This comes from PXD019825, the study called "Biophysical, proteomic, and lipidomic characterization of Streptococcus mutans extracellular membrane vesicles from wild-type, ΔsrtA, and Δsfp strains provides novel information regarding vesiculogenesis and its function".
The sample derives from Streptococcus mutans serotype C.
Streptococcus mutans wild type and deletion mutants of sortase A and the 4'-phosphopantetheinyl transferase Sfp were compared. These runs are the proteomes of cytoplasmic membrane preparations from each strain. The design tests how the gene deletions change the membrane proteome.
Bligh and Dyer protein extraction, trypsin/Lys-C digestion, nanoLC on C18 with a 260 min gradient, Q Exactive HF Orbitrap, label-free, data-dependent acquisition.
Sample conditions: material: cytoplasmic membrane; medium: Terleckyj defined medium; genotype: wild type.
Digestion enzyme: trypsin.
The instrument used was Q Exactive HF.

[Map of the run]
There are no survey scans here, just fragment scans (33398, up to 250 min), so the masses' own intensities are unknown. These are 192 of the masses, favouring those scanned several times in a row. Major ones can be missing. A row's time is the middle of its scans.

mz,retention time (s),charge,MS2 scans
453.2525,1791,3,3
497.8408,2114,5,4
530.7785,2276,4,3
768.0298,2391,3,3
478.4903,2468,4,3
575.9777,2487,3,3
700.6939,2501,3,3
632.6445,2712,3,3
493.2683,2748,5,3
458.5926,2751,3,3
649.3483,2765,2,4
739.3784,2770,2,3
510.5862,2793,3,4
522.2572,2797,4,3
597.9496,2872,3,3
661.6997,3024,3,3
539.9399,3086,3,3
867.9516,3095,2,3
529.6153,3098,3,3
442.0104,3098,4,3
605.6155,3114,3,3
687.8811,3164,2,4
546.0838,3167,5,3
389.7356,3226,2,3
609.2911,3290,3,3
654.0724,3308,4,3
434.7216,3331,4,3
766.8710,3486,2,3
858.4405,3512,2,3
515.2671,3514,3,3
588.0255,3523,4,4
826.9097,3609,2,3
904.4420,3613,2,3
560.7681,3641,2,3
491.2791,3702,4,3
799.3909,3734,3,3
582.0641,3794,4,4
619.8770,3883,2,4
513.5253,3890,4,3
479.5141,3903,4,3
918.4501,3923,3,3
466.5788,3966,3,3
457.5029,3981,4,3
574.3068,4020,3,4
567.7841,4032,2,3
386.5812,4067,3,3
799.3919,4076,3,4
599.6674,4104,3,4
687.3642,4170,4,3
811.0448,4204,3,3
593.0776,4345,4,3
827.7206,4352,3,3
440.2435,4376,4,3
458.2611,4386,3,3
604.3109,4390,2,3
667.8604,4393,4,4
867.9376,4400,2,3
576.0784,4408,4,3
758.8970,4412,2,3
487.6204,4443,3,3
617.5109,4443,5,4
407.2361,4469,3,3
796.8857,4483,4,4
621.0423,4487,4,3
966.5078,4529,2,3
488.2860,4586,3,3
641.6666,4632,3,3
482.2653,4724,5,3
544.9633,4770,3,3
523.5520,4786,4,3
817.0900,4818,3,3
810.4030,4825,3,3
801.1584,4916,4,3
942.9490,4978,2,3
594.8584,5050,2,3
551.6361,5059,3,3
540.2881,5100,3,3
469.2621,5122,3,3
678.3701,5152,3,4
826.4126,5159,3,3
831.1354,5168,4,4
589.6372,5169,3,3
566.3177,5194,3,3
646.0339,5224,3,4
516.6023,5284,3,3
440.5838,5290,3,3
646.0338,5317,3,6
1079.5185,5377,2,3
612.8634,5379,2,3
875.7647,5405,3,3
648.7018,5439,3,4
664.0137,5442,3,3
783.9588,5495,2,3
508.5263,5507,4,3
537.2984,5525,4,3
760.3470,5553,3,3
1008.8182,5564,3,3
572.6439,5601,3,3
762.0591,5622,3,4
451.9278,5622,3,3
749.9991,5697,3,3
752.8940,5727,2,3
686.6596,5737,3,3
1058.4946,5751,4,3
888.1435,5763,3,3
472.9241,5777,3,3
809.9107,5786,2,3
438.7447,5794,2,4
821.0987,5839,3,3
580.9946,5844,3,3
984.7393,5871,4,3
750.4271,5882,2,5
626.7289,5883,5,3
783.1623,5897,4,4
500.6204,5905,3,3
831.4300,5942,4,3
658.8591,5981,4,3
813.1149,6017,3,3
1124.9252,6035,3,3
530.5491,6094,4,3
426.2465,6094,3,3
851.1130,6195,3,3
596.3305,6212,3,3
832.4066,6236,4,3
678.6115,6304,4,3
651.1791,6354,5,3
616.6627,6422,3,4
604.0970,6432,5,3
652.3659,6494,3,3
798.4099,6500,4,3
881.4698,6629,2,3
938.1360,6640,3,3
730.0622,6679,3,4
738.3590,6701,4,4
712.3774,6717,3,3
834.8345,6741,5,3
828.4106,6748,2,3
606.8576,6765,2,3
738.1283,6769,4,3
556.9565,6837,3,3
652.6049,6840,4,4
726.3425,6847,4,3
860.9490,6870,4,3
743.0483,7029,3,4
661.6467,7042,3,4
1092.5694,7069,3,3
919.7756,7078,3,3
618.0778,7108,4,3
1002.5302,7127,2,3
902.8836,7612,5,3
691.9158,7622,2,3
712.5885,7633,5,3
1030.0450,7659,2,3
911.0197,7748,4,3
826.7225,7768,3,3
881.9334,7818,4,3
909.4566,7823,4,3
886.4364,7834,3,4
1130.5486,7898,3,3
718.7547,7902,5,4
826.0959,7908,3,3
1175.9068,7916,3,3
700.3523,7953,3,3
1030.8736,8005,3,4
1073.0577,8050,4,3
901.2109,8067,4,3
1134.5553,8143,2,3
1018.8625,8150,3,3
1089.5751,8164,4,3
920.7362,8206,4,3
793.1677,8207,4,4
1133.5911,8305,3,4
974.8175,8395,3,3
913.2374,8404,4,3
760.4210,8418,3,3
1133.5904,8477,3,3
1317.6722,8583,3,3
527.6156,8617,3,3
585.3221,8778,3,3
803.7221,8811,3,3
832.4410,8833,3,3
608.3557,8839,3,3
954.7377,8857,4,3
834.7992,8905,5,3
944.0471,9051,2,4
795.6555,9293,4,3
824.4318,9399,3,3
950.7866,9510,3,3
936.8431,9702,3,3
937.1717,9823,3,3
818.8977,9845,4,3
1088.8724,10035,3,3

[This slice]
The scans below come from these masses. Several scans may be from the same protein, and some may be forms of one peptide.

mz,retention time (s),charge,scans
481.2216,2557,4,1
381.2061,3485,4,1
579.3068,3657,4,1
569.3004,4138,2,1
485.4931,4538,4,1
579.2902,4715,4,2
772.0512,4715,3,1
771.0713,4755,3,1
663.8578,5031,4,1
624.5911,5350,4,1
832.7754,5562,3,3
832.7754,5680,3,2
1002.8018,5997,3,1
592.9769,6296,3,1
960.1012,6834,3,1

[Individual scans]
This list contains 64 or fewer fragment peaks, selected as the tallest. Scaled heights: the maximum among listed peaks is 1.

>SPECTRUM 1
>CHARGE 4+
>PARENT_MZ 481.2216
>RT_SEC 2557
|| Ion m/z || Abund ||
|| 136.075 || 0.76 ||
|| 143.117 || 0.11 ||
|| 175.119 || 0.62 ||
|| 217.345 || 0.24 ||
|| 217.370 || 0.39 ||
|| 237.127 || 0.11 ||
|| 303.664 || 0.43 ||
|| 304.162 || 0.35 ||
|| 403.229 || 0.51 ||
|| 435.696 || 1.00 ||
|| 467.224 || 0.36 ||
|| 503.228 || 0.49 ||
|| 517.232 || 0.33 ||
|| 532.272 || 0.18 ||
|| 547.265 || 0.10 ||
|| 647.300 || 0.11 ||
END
Candidates: {"RFNEHADYLEDEVER": "firm, 99%"}
From: Alpha/beta hydrolase (IGS65_004360, A0AAX1K5T6)
Annotation:
- 136.075: imm(Y)
- 175.119: y1
- 304.162: y2
- 403.229: y3
- 435.696: b7 2+
- 517.232: b8 2+
- 532.272: y4
- 547.265: b4
- 647.300: y5

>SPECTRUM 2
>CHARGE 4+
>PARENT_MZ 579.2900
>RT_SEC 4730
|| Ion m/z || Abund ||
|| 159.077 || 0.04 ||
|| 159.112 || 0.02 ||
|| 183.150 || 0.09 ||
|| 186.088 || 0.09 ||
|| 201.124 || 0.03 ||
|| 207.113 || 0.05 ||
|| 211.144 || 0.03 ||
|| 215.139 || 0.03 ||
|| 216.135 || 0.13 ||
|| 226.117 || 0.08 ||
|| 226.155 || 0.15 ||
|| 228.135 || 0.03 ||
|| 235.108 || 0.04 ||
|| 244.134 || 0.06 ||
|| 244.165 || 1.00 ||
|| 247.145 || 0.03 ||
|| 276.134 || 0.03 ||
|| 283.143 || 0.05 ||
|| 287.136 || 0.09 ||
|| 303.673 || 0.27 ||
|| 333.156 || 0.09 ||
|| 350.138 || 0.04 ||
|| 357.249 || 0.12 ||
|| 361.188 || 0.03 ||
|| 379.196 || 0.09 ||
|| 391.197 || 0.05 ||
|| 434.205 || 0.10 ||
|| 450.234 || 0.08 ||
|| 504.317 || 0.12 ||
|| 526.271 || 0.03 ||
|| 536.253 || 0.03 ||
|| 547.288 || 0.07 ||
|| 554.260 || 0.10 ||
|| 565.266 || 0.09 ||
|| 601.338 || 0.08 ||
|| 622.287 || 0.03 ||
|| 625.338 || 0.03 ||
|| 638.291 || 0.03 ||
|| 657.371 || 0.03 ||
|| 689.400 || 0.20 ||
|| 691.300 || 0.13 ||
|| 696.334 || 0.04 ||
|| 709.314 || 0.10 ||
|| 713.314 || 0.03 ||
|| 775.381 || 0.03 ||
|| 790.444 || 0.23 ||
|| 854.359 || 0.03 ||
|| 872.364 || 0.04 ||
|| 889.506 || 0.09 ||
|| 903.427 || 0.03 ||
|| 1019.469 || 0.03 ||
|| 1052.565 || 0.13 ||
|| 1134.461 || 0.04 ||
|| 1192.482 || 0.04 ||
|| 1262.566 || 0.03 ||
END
Candidates: {"SKYADGSYFDKYVTGQFIPK": "firm, 99%"}
From: Ribonucleoside-diphosphate reductase (SMU_668c, Q8DV42)
Annotation:
- 159.077: TG internal
- 183.150: IP-CO internal
- 186.088: GQ internal
- 201.124: VT internal
- 207.113: YA-CO internal
- 211.144: IP internal
- 216.135: b2
- 226.155: y2-H2O
- 235.108: YA internal
- 244.165: y2
- 276.134: QF internal
- 287.136: TGQ internal
- 333.156: GQF internal
- 357.249: y3
- 361.188: b3-H2O
- 379.196: b3
- 391.197: FDK internal
- 434.205: TGQF internal
- 450.234: b4
- 504.317: y4
- 554.260: YFDK internal
- 565.266: b5
- 622.287: b6
- 689.400: y6
- 691.300: b7-H2O
- 709.314: b7
- 713.314: b12 2+
- 790.444: y7
- 854.359: b8-H2O
- 872.364: b8
- 889.506: y8
- 1052.565: y9
- 1134.461: b10
- 1262.566: b11

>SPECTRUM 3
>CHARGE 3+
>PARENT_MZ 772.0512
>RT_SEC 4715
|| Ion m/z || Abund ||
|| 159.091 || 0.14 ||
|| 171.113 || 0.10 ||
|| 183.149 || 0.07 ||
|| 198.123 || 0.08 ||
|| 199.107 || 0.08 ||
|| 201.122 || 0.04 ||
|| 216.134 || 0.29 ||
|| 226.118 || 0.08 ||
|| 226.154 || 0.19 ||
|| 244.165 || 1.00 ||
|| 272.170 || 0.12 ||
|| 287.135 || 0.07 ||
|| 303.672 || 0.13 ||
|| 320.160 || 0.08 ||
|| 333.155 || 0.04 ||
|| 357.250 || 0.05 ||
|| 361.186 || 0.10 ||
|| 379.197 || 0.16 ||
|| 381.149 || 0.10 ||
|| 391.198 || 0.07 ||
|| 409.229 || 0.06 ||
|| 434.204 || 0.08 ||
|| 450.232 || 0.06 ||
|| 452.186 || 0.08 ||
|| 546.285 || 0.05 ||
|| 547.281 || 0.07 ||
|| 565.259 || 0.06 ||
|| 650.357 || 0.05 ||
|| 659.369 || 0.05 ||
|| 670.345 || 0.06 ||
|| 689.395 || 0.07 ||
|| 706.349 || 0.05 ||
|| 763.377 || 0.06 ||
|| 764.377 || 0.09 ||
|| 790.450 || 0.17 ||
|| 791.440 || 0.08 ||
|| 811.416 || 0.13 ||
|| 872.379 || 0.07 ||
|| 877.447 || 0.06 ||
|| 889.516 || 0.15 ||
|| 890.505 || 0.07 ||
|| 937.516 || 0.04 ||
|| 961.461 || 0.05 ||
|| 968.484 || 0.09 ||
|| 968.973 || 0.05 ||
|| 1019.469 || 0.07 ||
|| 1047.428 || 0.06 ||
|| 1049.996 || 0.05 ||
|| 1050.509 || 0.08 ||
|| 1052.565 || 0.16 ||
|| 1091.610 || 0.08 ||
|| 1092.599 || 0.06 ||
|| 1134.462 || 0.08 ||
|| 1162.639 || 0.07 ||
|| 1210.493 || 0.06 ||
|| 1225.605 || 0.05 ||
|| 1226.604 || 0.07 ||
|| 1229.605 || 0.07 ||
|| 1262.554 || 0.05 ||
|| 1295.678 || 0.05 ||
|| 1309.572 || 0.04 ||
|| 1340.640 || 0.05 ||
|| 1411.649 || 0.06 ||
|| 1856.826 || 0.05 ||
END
The same neutral mass as scan 2, at another charge and at about the same time. The peaks in common include scan 2's b10, b11, y2, y3, y6, y7, y8 and y9.
Candidates: {"SKYADGSYFDKYVTGQFIPK": "firm, 99%"}
From: Ribonucleoside-diphosphate reductase (SMU_668c, Q8DV42)
Annotation:
- 198.123: b2-H2O
- 199.107: b2-NH3
- 201.122: VT internal
- 216.134: b2
- 226.154: y2-H2O
- 244.165: y2
- 287.135: TGQ internal
- 333.155: GQF internal
- 357.250: y3
- 361.186: b3-H2O
- 379.197: b3
- 391.198: FDK internal
- 434.204: TGQF internal
- 450.232: b4
- 565.259: b5
- 689.395: y6
- 790.450: y7
- 872.379: b8
- 889.516: y8
- 968.484: y17 2+
- 1049.996: y18 2+
- 1052.565: y9
- 1134.462: b10
- 1162.639: y10-H2O
- 1262.554: b11
- 1295.678: y11

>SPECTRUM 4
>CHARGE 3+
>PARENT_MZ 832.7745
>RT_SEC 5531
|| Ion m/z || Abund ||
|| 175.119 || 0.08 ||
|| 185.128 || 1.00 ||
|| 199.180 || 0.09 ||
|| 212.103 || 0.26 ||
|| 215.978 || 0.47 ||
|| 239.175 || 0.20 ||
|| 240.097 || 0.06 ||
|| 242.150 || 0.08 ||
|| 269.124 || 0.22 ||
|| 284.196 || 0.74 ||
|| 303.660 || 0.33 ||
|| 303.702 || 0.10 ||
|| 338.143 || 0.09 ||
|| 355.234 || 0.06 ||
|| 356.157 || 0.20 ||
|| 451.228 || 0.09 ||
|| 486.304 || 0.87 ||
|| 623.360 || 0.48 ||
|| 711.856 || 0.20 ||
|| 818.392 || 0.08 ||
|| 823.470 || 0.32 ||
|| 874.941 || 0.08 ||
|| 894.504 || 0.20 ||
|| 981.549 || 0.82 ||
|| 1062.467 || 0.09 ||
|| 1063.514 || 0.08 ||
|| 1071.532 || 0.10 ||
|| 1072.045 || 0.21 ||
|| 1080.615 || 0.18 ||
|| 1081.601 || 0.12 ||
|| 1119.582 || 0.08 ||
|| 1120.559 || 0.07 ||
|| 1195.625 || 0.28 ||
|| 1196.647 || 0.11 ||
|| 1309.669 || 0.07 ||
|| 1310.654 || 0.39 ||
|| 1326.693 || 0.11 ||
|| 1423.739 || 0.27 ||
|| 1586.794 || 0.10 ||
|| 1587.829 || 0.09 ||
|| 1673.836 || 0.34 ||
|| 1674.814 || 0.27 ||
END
Candidates: {"LAVAPNGSISYIN(deam)DVSASIHPITR": "good, 95%"}
From: Ribonucleoside-diphosphate reductase (SMU_668c, Q8DV42)
Annotation:
- 175.119: y1
- 185.128: b2
- 212.103: PN internal
- 242.150: AVA internal
- 269.124: PNG internal
- 284.196: b3
- 355.234: b4
- 356.157: PNGS internal
- 486.304: y4
- 623.360: b7
- 823.470: b9
- 894.504: y8
- 981.549: y9
- 1071.532: y20 2+
- 1080.615: y10
- 1195.625: y11
- 1310.654: y12
- 1423.739: y13
- 1586.794: y14
- 1673.836: b17

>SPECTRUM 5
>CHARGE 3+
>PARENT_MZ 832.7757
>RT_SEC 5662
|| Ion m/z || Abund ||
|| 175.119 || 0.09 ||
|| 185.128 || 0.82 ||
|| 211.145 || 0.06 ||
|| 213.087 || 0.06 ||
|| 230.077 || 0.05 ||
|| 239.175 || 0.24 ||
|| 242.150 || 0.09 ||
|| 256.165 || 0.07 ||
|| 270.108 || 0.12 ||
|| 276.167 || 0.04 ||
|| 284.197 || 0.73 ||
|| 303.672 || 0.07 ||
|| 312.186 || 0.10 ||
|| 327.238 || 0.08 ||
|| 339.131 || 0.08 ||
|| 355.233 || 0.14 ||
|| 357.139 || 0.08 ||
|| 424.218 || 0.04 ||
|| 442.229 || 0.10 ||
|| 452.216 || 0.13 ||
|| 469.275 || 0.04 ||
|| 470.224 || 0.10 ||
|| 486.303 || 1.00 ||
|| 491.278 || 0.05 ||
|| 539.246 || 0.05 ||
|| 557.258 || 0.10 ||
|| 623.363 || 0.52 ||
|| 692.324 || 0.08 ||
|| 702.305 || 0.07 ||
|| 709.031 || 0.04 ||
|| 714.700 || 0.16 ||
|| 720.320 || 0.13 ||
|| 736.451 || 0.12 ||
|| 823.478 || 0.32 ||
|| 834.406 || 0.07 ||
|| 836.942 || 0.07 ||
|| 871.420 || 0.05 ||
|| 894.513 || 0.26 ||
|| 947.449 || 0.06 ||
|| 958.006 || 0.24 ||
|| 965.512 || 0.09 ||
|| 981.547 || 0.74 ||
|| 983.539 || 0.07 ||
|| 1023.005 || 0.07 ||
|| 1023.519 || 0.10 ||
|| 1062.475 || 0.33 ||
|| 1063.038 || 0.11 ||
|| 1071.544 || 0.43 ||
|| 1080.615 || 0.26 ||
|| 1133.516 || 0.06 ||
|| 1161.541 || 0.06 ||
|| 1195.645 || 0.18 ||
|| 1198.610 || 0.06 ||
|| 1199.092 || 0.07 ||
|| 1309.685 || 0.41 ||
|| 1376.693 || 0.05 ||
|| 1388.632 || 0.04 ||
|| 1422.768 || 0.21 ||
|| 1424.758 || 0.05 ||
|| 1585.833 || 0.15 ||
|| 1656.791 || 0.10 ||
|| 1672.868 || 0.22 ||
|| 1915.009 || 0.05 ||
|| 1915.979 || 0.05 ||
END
The same precursor as scan 4, but 2 min later. A modification may sit on another residue here, which would move the fragments between the two sites. Recurring here: that scan's b4, y1, y4, y8, y9, y10, y11 and y20 2+.
Candidates: {"LAVAPN(deam)GSISYINDVSASIHPITR": "firm, 98%"}
From: Ribonucleoside-diphosphate reductase (SMU_668c, Q8DV42)
Annotation:
- 175.119: y1
- 185.128: b2
- 211.145: PI internal
- 213.087: PN(deam) internal
- 230.077: ND internal
- 242.150: AVA internal
- 270.108: PN(deam)G internal
- 276.167: y2
- 284.197: b3
- 303.672: y5-NH3 2+
- 312.186: y5 2+
- 327.238: a4
- 355.233: b4
- 357.139: PN(deam)GS internal
- 442.229: INDV internal
- 469.275: y4-NH3
- 470.224: PN(deam)GSI internal
- 486.303: y4
- 491.278: y9 2+
- 557.258: PN(deam)GSIS internal
- 623.363: y5
- 736.451: y6
- 823.478: y7
- 836.942: y15 2+
- 894.513: y8
- 965.512: y18 2+
- 981.547: y9
- 1063.038: y20-NH3 2+
- 1071.544: y20 2+
- 1080.615: y10
- 1195.645: y11
- 1309.685: y12
- 1422.768: y13
- 1585.833: y14
- 1672.868: y15

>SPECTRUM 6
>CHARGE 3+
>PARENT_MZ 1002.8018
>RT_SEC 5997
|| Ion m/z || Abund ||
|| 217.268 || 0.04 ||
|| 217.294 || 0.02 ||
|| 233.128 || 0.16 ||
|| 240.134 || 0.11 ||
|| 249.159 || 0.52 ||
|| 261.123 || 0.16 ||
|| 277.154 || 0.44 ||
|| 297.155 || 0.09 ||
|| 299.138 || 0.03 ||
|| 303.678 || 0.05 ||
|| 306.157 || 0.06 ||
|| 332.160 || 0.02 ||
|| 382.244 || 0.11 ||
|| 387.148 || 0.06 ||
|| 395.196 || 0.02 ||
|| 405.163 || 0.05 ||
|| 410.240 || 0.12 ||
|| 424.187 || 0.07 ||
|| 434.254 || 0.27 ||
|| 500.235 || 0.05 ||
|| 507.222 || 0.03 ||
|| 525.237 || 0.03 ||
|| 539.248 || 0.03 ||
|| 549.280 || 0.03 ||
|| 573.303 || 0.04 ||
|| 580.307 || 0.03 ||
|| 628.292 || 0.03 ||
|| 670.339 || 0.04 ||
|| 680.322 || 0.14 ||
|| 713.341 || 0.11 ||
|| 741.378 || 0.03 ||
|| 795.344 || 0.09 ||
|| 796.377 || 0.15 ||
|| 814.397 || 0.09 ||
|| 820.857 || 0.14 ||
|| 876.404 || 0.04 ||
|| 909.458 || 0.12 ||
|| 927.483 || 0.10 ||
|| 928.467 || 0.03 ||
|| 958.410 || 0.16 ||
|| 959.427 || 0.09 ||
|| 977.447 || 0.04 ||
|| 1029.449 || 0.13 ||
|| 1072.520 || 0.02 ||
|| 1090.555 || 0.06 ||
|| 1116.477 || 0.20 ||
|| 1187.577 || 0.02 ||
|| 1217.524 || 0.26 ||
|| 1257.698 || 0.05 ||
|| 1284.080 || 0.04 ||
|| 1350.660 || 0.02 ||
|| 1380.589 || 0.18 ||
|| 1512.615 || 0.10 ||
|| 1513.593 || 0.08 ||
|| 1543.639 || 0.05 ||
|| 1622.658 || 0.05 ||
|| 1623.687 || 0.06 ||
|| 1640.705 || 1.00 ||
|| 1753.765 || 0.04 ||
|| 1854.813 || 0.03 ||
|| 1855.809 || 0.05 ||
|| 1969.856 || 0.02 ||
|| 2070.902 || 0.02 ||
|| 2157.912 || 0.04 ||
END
Candidates: {"IYYPAAGLSTDTIPYYTSAYDMDMRK": "firm, 99%"}
From: Ribonucleoside-diphosphate reductase (SMU_668c, Q8DV42)
Annotation:
- 233.128: YP-CO internal
- 240.134: PAA internal
- 249.159: a2
- 261.123: YP internal
- 277.154: b2
- 297.155: PAAG internal
- 332.160: YPA internal
- 405.163: STDT internal
- 410.240: PAAGL internal
- 424.187: YYP internal
- 434.254: y3
- 525.237: PYYT internal
- 549.280: y4
- 680.322: y5
- 795.344: y6
- 820.857: y13 2+
- 958.410: y7
- 1029.449: y8
- 1116.477: y9
- 1217.524: y10
- 1284.080: y23 2+
- 1380.589: y11
- 1543.639: y12
- 1623.687: y13-NH3
- 1640.705: y13
- 1753.765: y14
- 1854.813: y15
- 1855.809: y15 iso1
- 1969.856: y16
- 2070.902: y17
- 2157.912: y18

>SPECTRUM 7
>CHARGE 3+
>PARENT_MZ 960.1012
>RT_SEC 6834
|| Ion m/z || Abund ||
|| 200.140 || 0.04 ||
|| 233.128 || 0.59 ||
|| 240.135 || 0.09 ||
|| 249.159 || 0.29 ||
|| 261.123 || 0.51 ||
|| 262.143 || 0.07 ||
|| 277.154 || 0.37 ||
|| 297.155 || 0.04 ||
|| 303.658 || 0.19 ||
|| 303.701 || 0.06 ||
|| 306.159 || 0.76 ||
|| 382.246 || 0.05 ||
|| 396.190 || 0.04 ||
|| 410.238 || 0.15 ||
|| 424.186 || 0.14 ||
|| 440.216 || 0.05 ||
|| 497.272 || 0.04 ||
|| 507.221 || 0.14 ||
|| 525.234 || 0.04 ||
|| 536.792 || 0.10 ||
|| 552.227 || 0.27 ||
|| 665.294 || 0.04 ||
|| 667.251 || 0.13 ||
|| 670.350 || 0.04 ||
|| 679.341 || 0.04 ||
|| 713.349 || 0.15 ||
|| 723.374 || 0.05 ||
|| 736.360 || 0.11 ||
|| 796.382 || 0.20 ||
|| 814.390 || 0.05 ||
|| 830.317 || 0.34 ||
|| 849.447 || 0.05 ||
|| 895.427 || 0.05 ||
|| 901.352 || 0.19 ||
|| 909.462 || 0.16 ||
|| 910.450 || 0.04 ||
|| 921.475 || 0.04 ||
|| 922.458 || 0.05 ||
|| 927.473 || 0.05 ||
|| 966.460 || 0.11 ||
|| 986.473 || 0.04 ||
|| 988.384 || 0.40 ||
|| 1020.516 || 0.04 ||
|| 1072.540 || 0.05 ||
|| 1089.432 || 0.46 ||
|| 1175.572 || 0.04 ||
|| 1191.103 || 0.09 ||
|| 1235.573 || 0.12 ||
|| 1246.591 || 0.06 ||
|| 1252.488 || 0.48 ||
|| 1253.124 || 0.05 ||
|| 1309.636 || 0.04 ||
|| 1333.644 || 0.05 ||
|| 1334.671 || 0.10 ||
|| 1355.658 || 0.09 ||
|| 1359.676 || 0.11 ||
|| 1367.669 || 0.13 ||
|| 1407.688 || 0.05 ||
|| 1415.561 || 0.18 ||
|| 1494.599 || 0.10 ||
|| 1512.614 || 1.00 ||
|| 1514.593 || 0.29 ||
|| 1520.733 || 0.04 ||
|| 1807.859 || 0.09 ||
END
Relative to scan 6, this peptide measures about 128.10 Da lighter. Shared peaks include that scan's b2. Moved by the same mass: that scan's y3 to 306.159 (y2 here), y5 to 552.227 (y4 here), y6 to 667.251 (y5 here), y7 to 830.317 (y6 here), y8 to 901.352 (y7 here).
Candidates: {"IYYPAAGLSTDTIPYYTSAYDMDMR": "firm, 99%"}
From: Ribonucleoside-diphosphate reductase (SMU_668c, Q8DV42)
Annotation:
- 233.128: YP-CO internal
- 240.135: PAA internal
- 249.159: a2
- 261.123: YP internal
- 277.154: b2
- 297.155: PAAG internal
- 306.159: y2
- 410.238: PAAGL internal
- 424.186: YYP internal
- 440.216: b3
- 497.272: PAAGLS internal
- 525.234: PYYT internal
- 552.227: y4
- 667.251: y5
- 679.341: b6
- 736.360: b7
- 830.317: y6
- 849.447: b8
- 901.352: y7
- 988.384: y8
- 1089.432: y9
- 1252.488: y10
- 1415.561: y11
- 1494.599: y12-H2O
- 1512.614: y12

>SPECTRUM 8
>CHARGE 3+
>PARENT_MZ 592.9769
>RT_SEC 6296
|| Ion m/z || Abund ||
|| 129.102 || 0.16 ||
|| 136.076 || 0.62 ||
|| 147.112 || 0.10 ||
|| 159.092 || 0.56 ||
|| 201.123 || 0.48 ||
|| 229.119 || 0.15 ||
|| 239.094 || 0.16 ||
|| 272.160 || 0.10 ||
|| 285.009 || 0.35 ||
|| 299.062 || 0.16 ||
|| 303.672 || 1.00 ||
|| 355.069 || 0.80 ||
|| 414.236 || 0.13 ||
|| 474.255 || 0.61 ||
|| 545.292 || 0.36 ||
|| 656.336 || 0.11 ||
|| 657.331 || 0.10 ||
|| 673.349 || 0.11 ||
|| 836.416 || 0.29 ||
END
Candidates: {"AAISAILDWYQAPTEK": "good, 90%"}
From: Alpha/beta hydrolase (IGS65_004360, A0AAX1K5T6)
Annotation:
- 129.102: y1-H2O
- 136.076: imm(Y)
- 147.112: y1
- 159.092: imm(W)
- 201.123: IS internal
- 229.119: y4-NH3 2+
- 272.160: AIS internal
- 414.236: b5
- 474.255: y4
- 545.292: y5
- 673.349: y6
- 836.416: y7

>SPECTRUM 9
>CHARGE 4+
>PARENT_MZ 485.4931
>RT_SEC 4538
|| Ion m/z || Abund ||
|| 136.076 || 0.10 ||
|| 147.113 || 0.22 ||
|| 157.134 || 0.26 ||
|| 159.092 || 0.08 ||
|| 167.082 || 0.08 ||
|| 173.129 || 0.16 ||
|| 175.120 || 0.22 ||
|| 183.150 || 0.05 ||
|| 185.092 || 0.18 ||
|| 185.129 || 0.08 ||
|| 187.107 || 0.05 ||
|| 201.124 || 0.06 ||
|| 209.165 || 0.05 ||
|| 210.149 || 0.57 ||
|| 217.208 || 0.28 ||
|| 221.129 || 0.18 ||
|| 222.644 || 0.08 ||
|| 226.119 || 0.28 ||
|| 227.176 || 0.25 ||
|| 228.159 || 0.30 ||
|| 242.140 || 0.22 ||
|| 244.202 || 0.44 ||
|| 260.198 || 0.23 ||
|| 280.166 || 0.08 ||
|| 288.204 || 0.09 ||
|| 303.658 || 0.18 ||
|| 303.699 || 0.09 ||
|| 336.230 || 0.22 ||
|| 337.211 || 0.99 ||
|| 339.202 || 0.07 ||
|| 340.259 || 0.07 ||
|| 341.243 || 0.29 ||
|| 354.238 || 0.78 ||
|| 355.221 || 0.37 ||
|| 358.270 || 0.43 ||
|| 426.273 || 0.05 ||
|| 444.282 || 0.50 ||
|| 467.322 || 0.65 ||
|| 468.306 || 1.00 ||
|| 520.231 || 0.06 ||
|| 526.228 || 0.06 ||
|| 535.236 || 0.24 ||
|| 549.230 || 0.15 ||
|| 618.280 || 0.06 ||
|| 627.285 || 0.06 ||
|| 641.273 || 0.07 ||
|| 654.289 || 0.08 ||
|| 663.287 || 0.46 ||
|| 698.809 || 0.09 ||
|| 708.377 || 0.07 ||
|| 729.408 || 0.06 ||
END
Candidates: {"ALTFVTDSSHIDAVPSIK + a calcium ion in place of two protons (+37.947 Da) (site open)": "tentative, 40%"}
From: Ribonucleoside-diphosphate reductase (SMU_668c, Q8DV42), if the peptide is right
Annotation:
- 147.113: y1
- 157.134: a2
- 185.129: b2
- 222.644: y4 2+
- 260.198: y2
- 426.273: y4-H2O
- 444.282: y4
- 549.230: b10 2+
- 654.289: b12-H2O 2+
- 663.287: b12 2+
- 698.809: b13 2+
- 729.408: y7

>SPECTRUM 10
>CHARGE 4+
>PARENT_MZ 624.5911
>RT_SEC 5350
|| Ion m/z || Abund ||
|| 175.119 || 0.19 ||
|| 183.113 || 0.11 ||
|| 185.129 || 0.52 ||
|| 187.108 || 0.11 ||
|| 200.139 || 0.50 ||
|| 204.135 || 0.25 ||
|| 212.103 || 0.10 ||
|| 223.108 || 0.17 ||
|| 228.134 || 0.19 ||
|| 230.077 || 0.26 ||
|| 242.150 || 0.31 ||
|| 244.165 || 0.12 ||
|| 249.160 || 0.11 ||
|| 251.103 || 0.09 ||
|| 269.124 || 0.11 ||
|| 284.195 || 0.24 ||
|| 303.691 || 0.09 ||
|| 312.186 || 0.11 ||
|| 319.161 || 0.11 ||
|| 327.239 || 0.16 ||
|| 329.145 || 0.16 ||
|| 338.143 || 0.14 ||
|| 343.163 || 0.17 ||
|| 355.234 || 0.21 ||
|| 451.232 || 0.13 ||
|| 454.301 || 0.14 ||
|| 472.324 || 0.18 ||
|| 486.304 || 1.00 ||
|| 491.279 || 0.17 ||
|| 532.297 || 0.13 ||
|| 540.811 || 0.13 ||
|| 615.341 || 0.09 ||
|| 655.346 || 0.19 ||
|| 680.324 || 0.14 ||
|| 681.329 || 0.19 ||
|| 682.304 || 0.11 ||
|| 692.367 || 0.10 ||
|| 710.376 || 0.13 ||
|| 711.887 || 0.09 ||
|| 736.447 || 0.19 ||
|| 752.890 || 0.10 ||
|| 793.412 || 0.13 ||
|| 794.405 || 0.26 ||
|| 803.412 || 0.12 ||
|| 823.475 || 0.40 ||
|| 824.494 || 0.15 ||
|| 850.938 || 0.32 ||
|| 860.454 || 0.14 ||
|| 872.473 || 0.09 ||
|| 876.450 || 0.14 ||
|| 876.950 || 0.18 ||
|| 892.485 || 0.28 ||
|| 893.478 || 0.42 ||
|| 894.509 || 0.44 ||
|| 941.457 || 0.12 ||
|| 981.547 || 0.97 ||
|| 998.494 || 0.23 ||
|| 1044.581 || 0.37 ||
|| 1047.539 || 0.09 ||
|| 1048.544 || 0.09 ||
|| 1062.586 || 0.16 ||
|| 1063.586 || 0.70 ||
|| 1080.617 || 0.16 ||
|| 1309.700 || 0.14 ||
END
Relative to scan 4, the neutral mass is about 0.97 Da lighter. Shared peaks include scan 4's b3, b4, b9, y1, y4, y8, y9 and y10.
Candidates: {"LAVAPNGSISYINDVSASIHPITR": "good, 90%"}
From: Ribonucleoside-diphosphate reductase (SMU_668c, Q8DV42)
Annotation:
- 175.119: y1
- 185.129: b2
- 187.108: VS internal
- 200.139: IN-CO internal
- 212.103: PN internal
- 223.108: SY-CO internal
- 228.134: IN internal
- 230.077: ND internal
- 242.150: AVA internal
- 251.103: SY internal
- 269.124: PNG internal
- 284.195: b3
- 312.186: y5 2+
- 327.239: a4
- 329.145: NDV internal
- 343.163: IND internal
- 355.234: b4
- 486.304: y4
- 491.279: y9 2+
- 532.297: y10-NH3 2+
- 540.811: y10 2+
- 655.346: y12 2+
- 692.367: b8-H2O
- 710.376: b8
- 711.887: y13 2+
- 736.447: y6
- 823.475: b9
- 892.485: b10-H2O
- 893.478: y16 2+
- 894.509: y8
- 981.547: y9
- 1063.586: y10-NH3
- 1080.617: y10

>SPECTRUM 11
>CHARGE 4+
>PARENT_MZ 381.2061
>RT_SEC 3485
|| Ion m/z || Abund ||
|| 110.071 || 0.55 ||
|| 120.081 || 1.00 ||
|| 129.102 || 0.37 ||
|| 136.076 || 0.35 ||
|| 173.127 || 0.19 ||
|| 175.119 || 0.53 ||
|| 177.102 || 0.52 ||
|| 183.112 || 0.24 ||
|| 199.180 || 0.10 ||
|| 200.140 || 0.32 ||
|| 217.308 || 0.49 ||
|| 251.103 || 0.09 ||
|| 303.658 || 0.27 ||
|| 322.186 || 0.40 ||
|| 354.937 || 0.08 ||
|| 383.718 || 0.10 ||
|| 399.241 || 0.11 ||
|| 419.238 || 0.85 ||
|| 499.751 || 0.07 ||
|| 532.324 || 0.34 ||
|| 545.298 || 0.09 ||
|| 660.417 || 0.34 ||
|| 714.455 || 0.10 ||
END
Candidates: {"NLGFEYHKLPFR selected as M+1": "good, 90%"}
From: Branched-chain-amino-acid aminotransferase (IGS65_002285, A0AAX1K3V3)
Annotation:
- 110.071: imm(H)
- 120.081: imm(F)
- 136.076: imm(Y)
- 175.119: y1
- 200.140: a2
- 322.186: y2
- 399.241: y6 2+
- 419.238: y3
- 532.324: y4
- 545.298: y8 2+
- 660.417: y5

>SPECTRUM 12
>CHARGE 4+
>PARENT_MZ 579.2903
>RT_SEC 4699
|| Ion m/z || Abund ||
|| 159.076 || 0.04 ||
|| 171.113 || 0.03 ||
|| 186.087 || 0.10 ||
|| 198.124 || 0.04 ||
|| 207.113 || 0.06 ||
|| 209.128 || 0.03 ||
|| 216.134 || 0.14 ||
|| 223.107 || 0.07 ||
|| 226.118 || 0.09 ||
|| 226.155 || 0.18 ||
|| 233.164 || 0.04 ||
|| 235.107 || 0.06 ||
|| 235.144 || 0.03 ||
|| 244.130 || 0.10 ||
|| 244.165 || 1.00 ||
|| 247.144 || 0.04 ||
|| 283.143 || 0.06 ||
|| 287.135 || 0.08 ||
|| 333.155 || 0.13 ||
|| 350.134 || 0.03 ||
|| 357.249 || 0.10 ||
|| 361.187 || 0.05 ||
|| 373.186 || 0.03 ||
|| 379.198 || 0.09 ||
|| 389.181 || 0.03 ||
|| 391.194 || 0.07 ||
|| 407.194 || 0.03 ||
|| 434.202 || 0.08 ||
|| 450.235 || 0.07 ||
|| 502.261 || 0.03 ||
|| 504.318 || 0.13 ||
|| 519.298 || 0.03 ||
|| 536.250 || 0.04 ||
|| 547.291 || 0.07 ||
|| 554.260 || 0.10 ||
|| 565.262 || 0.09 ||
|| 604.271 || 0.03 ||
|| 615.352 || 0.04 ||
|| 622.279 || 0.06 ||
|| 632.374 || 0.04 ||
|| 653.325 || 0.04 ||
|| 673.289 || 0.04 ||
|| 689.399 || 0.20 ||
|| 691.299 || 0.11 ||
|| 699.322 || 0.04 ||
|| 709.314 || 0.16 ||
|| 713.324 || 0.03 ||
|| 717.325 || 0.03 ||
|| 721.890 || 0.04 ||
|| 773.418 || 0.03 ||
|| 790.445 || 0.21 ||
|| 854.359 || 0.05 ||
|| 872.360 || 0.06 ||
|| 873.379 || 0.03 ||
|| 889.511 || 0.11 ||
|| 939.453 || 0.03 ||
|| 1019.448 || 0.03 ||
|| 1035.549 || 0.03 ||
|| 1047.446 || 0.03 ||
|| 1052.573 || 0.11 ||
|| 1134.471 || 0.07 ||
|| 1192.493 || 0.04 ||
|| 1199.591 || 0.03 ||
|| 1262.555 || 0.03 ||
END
Same neutral mass as scan 3, at another charge and at about the same time. The peaks in common include that scan's b10, b11, y2, y3, y6, y7, y8 and y9.
Candidates: {"SKYADGSYFDKYVTGQFIPK": "firm, 99%"}
From: Ribonucleoside-diphosphate reductase (SMU_668c, Q8DV42)
Annotation:
- 159.076: TG internal
- 186.087: GQ internal
- 198.124: b2-H2O
- 207.113: YA-CO internal
- 216.134: b2
- 226.155: y2-H2O
- 235.107: YA internal
- 244.130: DK internal
- 244.165: y2
- 287.135: TGQ internal
- 333.155: GQF internal
- 350.134: YAD internal
- 357.249: y3
- 361.187: b3-H2O
- 379.198: b3
- 391.194: FDK internal
- 407.194: DKY internal
- 434.202: TGQF internal
- 450.235: b4
- 504.318: y4
- 554.260: YFDK internal
- 565.262: b5
- 615.352: y5-NH3
- 622.279: b6
- 632.374: y5
- 689.399: y6
- 691.299: b7-H2O
- 709.314: b7
- 713.324: b12 2+
- 721.890: y12 2+
- 773.418: y7-NH3
- 790.445: y7
- 854.359: b8-H2O
- 889.511: y8
- 1019.448: b9
- 1035.549: y9-NH3
- 1052.573: y9
- 1134.471: b10
- 1262.555: b11

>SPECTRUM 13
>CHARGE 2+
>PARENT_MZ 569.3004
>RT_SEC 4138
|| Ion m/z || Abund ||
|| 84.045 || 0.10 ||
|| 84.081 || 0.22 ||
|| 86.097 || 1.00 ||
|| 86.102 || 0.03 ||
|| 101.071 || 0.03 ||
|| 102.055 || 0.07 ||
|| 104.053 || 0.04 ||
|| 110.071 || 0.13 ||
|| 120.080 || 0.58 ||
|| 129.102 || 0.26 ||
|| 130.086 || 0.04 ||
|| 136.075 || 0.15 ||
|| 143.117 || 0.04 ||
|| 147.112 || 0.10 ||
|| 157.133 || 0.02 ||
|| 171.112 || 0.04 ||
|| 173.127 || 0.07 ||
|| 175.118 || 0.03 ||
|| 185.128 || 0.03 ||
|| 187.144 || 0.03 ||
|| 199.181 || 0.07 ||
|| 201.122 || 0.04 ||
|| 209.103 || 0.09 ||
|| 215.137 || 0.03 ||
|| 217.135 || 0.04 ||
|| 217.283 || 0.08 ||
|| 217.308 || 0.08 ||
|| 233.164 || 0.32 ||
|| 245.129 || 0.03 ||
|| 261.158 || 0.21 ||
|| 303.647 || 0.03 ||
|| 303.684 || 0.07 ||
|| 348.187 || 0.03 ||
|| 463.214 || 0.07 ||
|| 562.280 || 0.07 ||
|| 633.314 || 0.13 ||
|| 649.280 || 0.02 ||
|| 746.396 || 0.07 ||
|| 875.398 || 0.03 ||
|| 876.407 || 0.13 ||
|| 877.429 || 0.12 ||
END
Candidates: {"LFMLAVDNSK": "firm, 99%"}
From: Alpha/beta hydrolase (IGS65_004360, A0AAX1K5T6)
Annotation:
- 84.081: imm(K-NH3)
- 86.097: imm(L/I)
- 104.053: imm(M)
- 120.080: imm(F)
- 129.102: y1-H2O
- 130.086: y1-NH3
- 143.117: AV-CO internal
- 147.112: y1
- 157.133: LA-CO internal
- 171.112: AV internal
- 185.128: LA internal
- 217.135: ML-CO internal
- 233.164: a2
- 245.129: ML internal
- 261.158: b2
- 348.187: y3
- 463.214: y4
- 562.280: y5
- 633.314: y6
- 746.396: y7
- 877.429: y8

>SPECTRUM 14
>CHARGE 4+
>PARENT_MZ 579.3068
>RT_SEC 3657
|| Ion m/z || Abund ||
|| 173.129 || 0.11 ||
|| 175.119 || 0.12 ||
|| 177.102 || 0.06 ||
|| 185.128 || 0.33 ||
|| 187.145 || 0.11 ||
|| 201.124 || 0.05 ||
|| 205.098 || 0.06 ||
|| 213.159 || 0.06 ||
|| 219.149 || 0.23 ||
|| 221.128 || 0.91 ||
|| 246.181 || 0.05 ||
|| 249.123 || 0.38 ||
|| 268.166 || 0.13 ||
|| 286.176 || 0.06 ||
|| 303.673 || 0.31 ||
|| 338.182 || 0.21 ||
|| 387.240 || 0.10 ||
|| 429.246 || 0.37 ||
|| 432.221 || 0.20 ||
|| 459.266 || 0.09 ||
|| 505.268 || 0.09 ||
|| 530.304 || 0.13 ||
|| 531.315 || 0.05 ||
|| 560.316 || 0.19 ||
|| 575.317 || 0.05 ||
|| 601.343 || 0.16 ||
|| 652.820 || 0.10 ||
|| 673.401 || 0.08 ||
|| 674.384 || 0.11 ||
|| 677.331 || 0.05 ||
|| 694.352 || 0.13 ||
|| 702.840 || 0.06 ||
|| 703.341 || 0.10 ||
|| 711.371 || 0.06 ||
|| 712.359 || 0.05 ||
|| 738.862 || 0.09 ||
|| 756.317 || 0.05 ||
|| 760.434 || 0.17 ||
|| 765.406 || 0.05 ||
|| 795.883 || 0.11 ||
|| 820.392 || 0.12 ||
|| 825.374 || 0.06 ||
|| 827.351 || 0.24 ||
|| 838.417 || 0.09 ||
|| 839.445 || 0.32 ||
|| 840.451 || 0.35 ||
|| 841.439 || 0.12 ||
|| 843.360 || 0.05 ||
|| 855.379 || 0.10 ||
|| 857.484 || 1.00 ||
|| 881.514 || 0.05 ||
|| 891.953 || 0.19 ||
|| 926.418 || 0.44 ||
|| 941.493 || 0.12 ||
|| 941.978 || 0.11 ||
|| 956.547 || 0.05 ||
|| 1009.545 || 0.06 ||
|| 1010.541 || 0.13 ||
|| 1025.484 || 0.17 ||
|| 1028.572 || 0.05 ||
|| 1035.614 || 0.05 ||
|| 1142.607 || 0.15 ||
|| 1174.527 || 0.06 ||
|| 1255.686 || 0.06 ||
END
Candidates: {"ALTFVTDSSHIDAVPSIKNGNK": "firm, 99%"}
From: Ribonucleoside-diphosphate reductase (SMU_668c, Q8DV42)
Annotation:
- 185.128: b2
- 268.166: b3-H2O
- 286.176: b3
- 338.182: SHI internal
- 429.246: y8 2+
- 432.221: y4
- 560.316: y5
- 673.401: y6
- 760.434: y7
- 840.451: y8-NH3
- 841.439: y16 2+
- 857.484: y8
- 891.953: y17 2+
- 941.493: y18 2+
- 956.547: y9
- 1142.607: y11
- 1255.686: y12

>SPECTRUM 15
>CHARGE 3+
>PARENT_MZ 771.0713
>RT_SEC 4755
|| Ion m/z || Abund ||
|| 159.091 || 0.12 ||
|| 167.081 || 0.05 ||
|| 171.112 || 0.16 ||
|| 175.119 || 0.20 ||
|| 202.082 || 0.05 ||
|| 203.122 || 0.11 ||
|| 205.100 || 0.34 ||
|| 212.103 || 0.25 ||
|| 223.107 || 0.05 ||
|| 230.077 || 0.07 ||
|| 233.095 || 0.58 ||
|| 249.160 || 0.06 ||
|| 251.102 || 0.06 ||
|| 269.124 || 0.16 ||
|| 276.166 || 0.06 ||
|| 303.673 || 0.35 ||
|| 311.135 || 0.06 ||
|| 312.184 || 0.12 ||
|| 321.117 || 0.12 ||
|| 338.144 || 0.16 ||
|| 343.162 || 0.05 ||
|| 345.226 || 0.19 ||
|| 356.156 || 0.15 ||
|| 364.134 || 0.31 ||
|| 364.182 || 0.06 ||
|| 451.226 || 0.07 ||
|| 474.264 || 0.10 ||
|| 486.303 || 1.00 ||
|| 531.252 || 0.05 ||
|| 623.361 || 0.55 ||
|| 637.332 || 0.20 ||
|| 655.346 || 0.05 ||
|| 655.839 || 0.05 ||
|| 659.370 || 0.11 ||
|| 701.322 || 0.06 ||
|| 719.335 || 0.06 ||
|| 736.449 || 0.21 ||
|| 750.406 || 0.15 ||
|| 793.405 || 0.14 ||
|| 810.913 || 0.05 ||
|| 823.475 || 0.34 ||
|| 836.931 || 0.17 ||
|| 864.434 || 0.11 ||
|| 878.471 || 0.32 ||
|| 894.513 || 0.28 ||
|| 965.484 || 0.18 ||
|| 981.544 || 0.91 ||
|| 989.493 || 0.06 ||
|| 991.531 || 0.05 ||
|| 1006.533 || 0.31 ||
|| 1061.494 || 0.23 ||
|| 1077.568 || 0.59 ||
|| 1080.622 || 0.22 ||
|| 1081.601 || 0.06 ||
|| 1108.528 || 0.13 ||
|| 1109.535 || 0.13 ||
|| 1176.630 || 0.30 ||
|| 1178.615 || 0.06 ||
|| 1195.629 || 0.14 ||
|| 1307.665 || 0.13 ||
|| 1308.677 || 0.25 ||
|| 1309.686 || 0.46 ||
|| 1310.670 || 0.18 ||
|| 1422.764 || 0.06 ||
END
Against scan 10, the neutral mass is about 184.14 Da lighter. Shared peaks include scan 10's y1, y4, y5 2+, y6, y8, y9, y10 and y12 2+.
Candidates: {"VAPNGSISYINDVSASIHPITR": "firm, 99%"}
From: Ribonucleoside-diphosphate reductase (SMU_668c, Q8DV42)
Annotation:
- 171.112: b2
- 175.119: y1
- 202.082: ND-CO internal
- 212.103: PN internal
- 223.107: SY-CO internal
- 230.077: ND internal
- 251.102: SY internal
- 269.124: PNG internal
- 276.166: y2
- 303.673: y5-NH3 2+
- 312.184: y5 2+
- 343.162: IND internal
- 356.156: PNGS internal
- 486.303: y4
- 623.361: y5
- 655.346: y12 2+
- 736.449: y6
- 823.475: y7
- 836.931: y15 2+
- 894.513: y8
- 981.544: y9
- 1080.622: y10
- 1178.615: y11-NH3
- 1195.629: y11
- 1309.686: y12
- 1422.764: y13

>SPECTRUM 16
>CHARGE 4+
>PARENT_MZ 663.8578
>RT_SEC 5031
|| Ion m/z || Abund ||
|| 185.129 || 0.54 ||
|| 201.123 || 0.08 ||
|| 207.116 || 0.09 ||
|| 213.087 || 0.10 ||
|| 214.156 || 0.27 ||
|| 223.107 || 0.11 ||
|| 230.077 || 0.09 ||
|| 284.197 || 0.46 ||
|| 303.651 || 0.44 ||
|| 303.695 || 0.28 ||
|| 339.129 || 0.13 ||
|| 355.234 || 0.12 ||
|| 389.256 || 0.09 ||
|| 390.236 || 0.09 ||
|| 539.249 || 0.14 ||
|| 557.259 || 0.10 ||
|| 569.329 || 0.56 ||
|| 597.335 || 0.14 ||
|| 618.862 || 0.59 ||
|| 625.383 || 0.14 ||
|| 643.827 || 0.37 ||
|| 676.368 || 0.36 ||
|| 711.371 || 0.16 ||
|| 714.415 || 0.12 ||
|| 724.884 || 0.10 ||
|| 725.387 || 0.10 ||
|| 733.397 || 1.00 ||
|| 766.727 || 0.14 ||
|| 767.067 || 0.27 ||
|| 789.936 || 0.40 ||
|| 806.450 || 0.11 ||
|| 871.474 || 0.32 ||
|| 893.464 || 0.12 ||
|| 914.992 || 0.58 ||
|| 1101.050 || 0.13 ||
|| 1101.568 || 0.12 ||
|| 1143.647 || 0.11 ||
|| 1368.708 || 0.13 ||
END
Relative to scan 5, this peptide measures about 156.10 Da heavier. Shared peaks include scan 5's b2, b3 and b4. Shifted by that mass, divided by the ion's charge: scan 5's y5 2+ to 390.236 (y6 2+ here), y9 2+ to 569.329 (y10 2+ here), y15 2+ to 914.992 (y16 2+ here).
Candidates: {"LAVAPN(deam)GSISYINDVSASIHPITRR": "good, 90%"}
From: Ribonucleoside-diphosphate reductase (SMU_668c, Q8DV42)
Annotation:
- 185.129: b2
- 201.123: SI internal
- 213.087: PN(deam) internal
- 230.077: ND internal
- 284.197: b3
- 355.234: b4
- 390.236: y6 2+
- 557.259: PN(deam)GSIS internal
- 569.329: y10 2+
- 618.862: y11 2+
- 625.383: y5-NH3
- 676.368: y12 2+
- 711.371: b8
- 724.884: y13-NH3 2+
- 725.387: y13-NH3 2+ iso1
- 733.397: y13 2+
- 766.727: y21 3+
- 767.067: y21 3+ iso1
- 789.936: y14 2+
- 806.450: b9-H2O
- 871.474: y15 2+
- 893.464: b10-H2O
- 914.992: y16 2+
- 1101.050: y20 2+

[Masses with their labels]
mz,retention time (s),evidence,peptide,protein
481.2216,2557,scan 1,RFNEHADYLEDEVER,Alpha/beta hydrolase (A0AAX1K5T6)
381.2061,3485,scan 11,NLGFEYHKLPFR selected as M+1,Branched-chain-amino-acid aminotransferase (A0AAX1K3V3)
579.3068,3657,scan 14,ALTFVTDSSHIDAVPSIKNGNK,Ribonucleoside-diphosphate reductase (Q8DV42)
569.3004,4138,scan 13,LFMLAVDNSK,Alpha/beta hydrolase (A0AAX1K5T6)
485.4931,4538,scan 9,ALTFVTDSSHIDAVPSIK + a calcium ion in place of two protons (+37.947 Da) (site open) (only a guess),"Ribonucleoside-diphosphate reductase (Q8DV42), if the peptide is right"
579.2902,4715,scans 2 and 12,SKYADGSYFDKYVTGQFIPK,Ribonucleoside-diphosphate reductase (Q8DV42)
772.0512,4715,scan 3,SKYADGSYFDKYVTGQFIPK,Ribonucleoside-diphosphate reductase (Q8DV42)
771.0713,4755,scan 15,VAPNGSISYINDVSASIHPITR,Ribonucleoside-diphosphate reductase (Q8DV42)
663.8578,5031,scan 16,LAVAPN(deam)GSISYINDVSASIHPITRR,Ribonucleoside-diphosphate reductase (Q8DV42)
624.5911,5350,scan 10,LAVAPNGSISYINDVSASIHPITR,Ribonucleoside-diphosphate reductase (Q8DV42)
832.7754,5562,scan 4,LAVAPNGSISYIN(deam)DVSASIHPITR,Ribonucleoside-diphosphate reductase (Q8DV42)
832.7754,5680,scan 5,LAVAPN(deam)GSISYINDVSASIHPITR,Ribonucleoside-diphosphate reductase (Q8DV42)
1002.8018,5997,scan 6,IYYPAAGLSTDTIPYYTSAYDMDMRK,Ribonucleoside-diphosphate reductase (Q8DV42)
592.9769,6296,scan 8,AAISAILDWYQAPTEK,Alpha/beta hydrolase (A0AAX1K5T6)
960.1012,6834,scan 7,IYYPAAGLSTDTIPYYTSAYDMDMR,Ribonucleoside-diphosphate reductase (Q8DV42)

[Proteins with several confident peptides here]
- Scans 1, 8 and 13: 3 peptides of Alpha/beta hydrolase (IGS65_004360, A0AAX1K5T6). These scans cover residues 61-75, 120-129 and 211-226 of its 402 residues.
- Scans 2, 3, 4, 5, 6, 7, 10, 12, 14, 15 and 16: 7 peptides of Ribonucleoside-diphosphate reductase (SMU_668c, Q8DV42). These scans cover residues 435-456, 520-539, 576-600 and 612-637 of its 719 residues. Scan 9 may belong here too.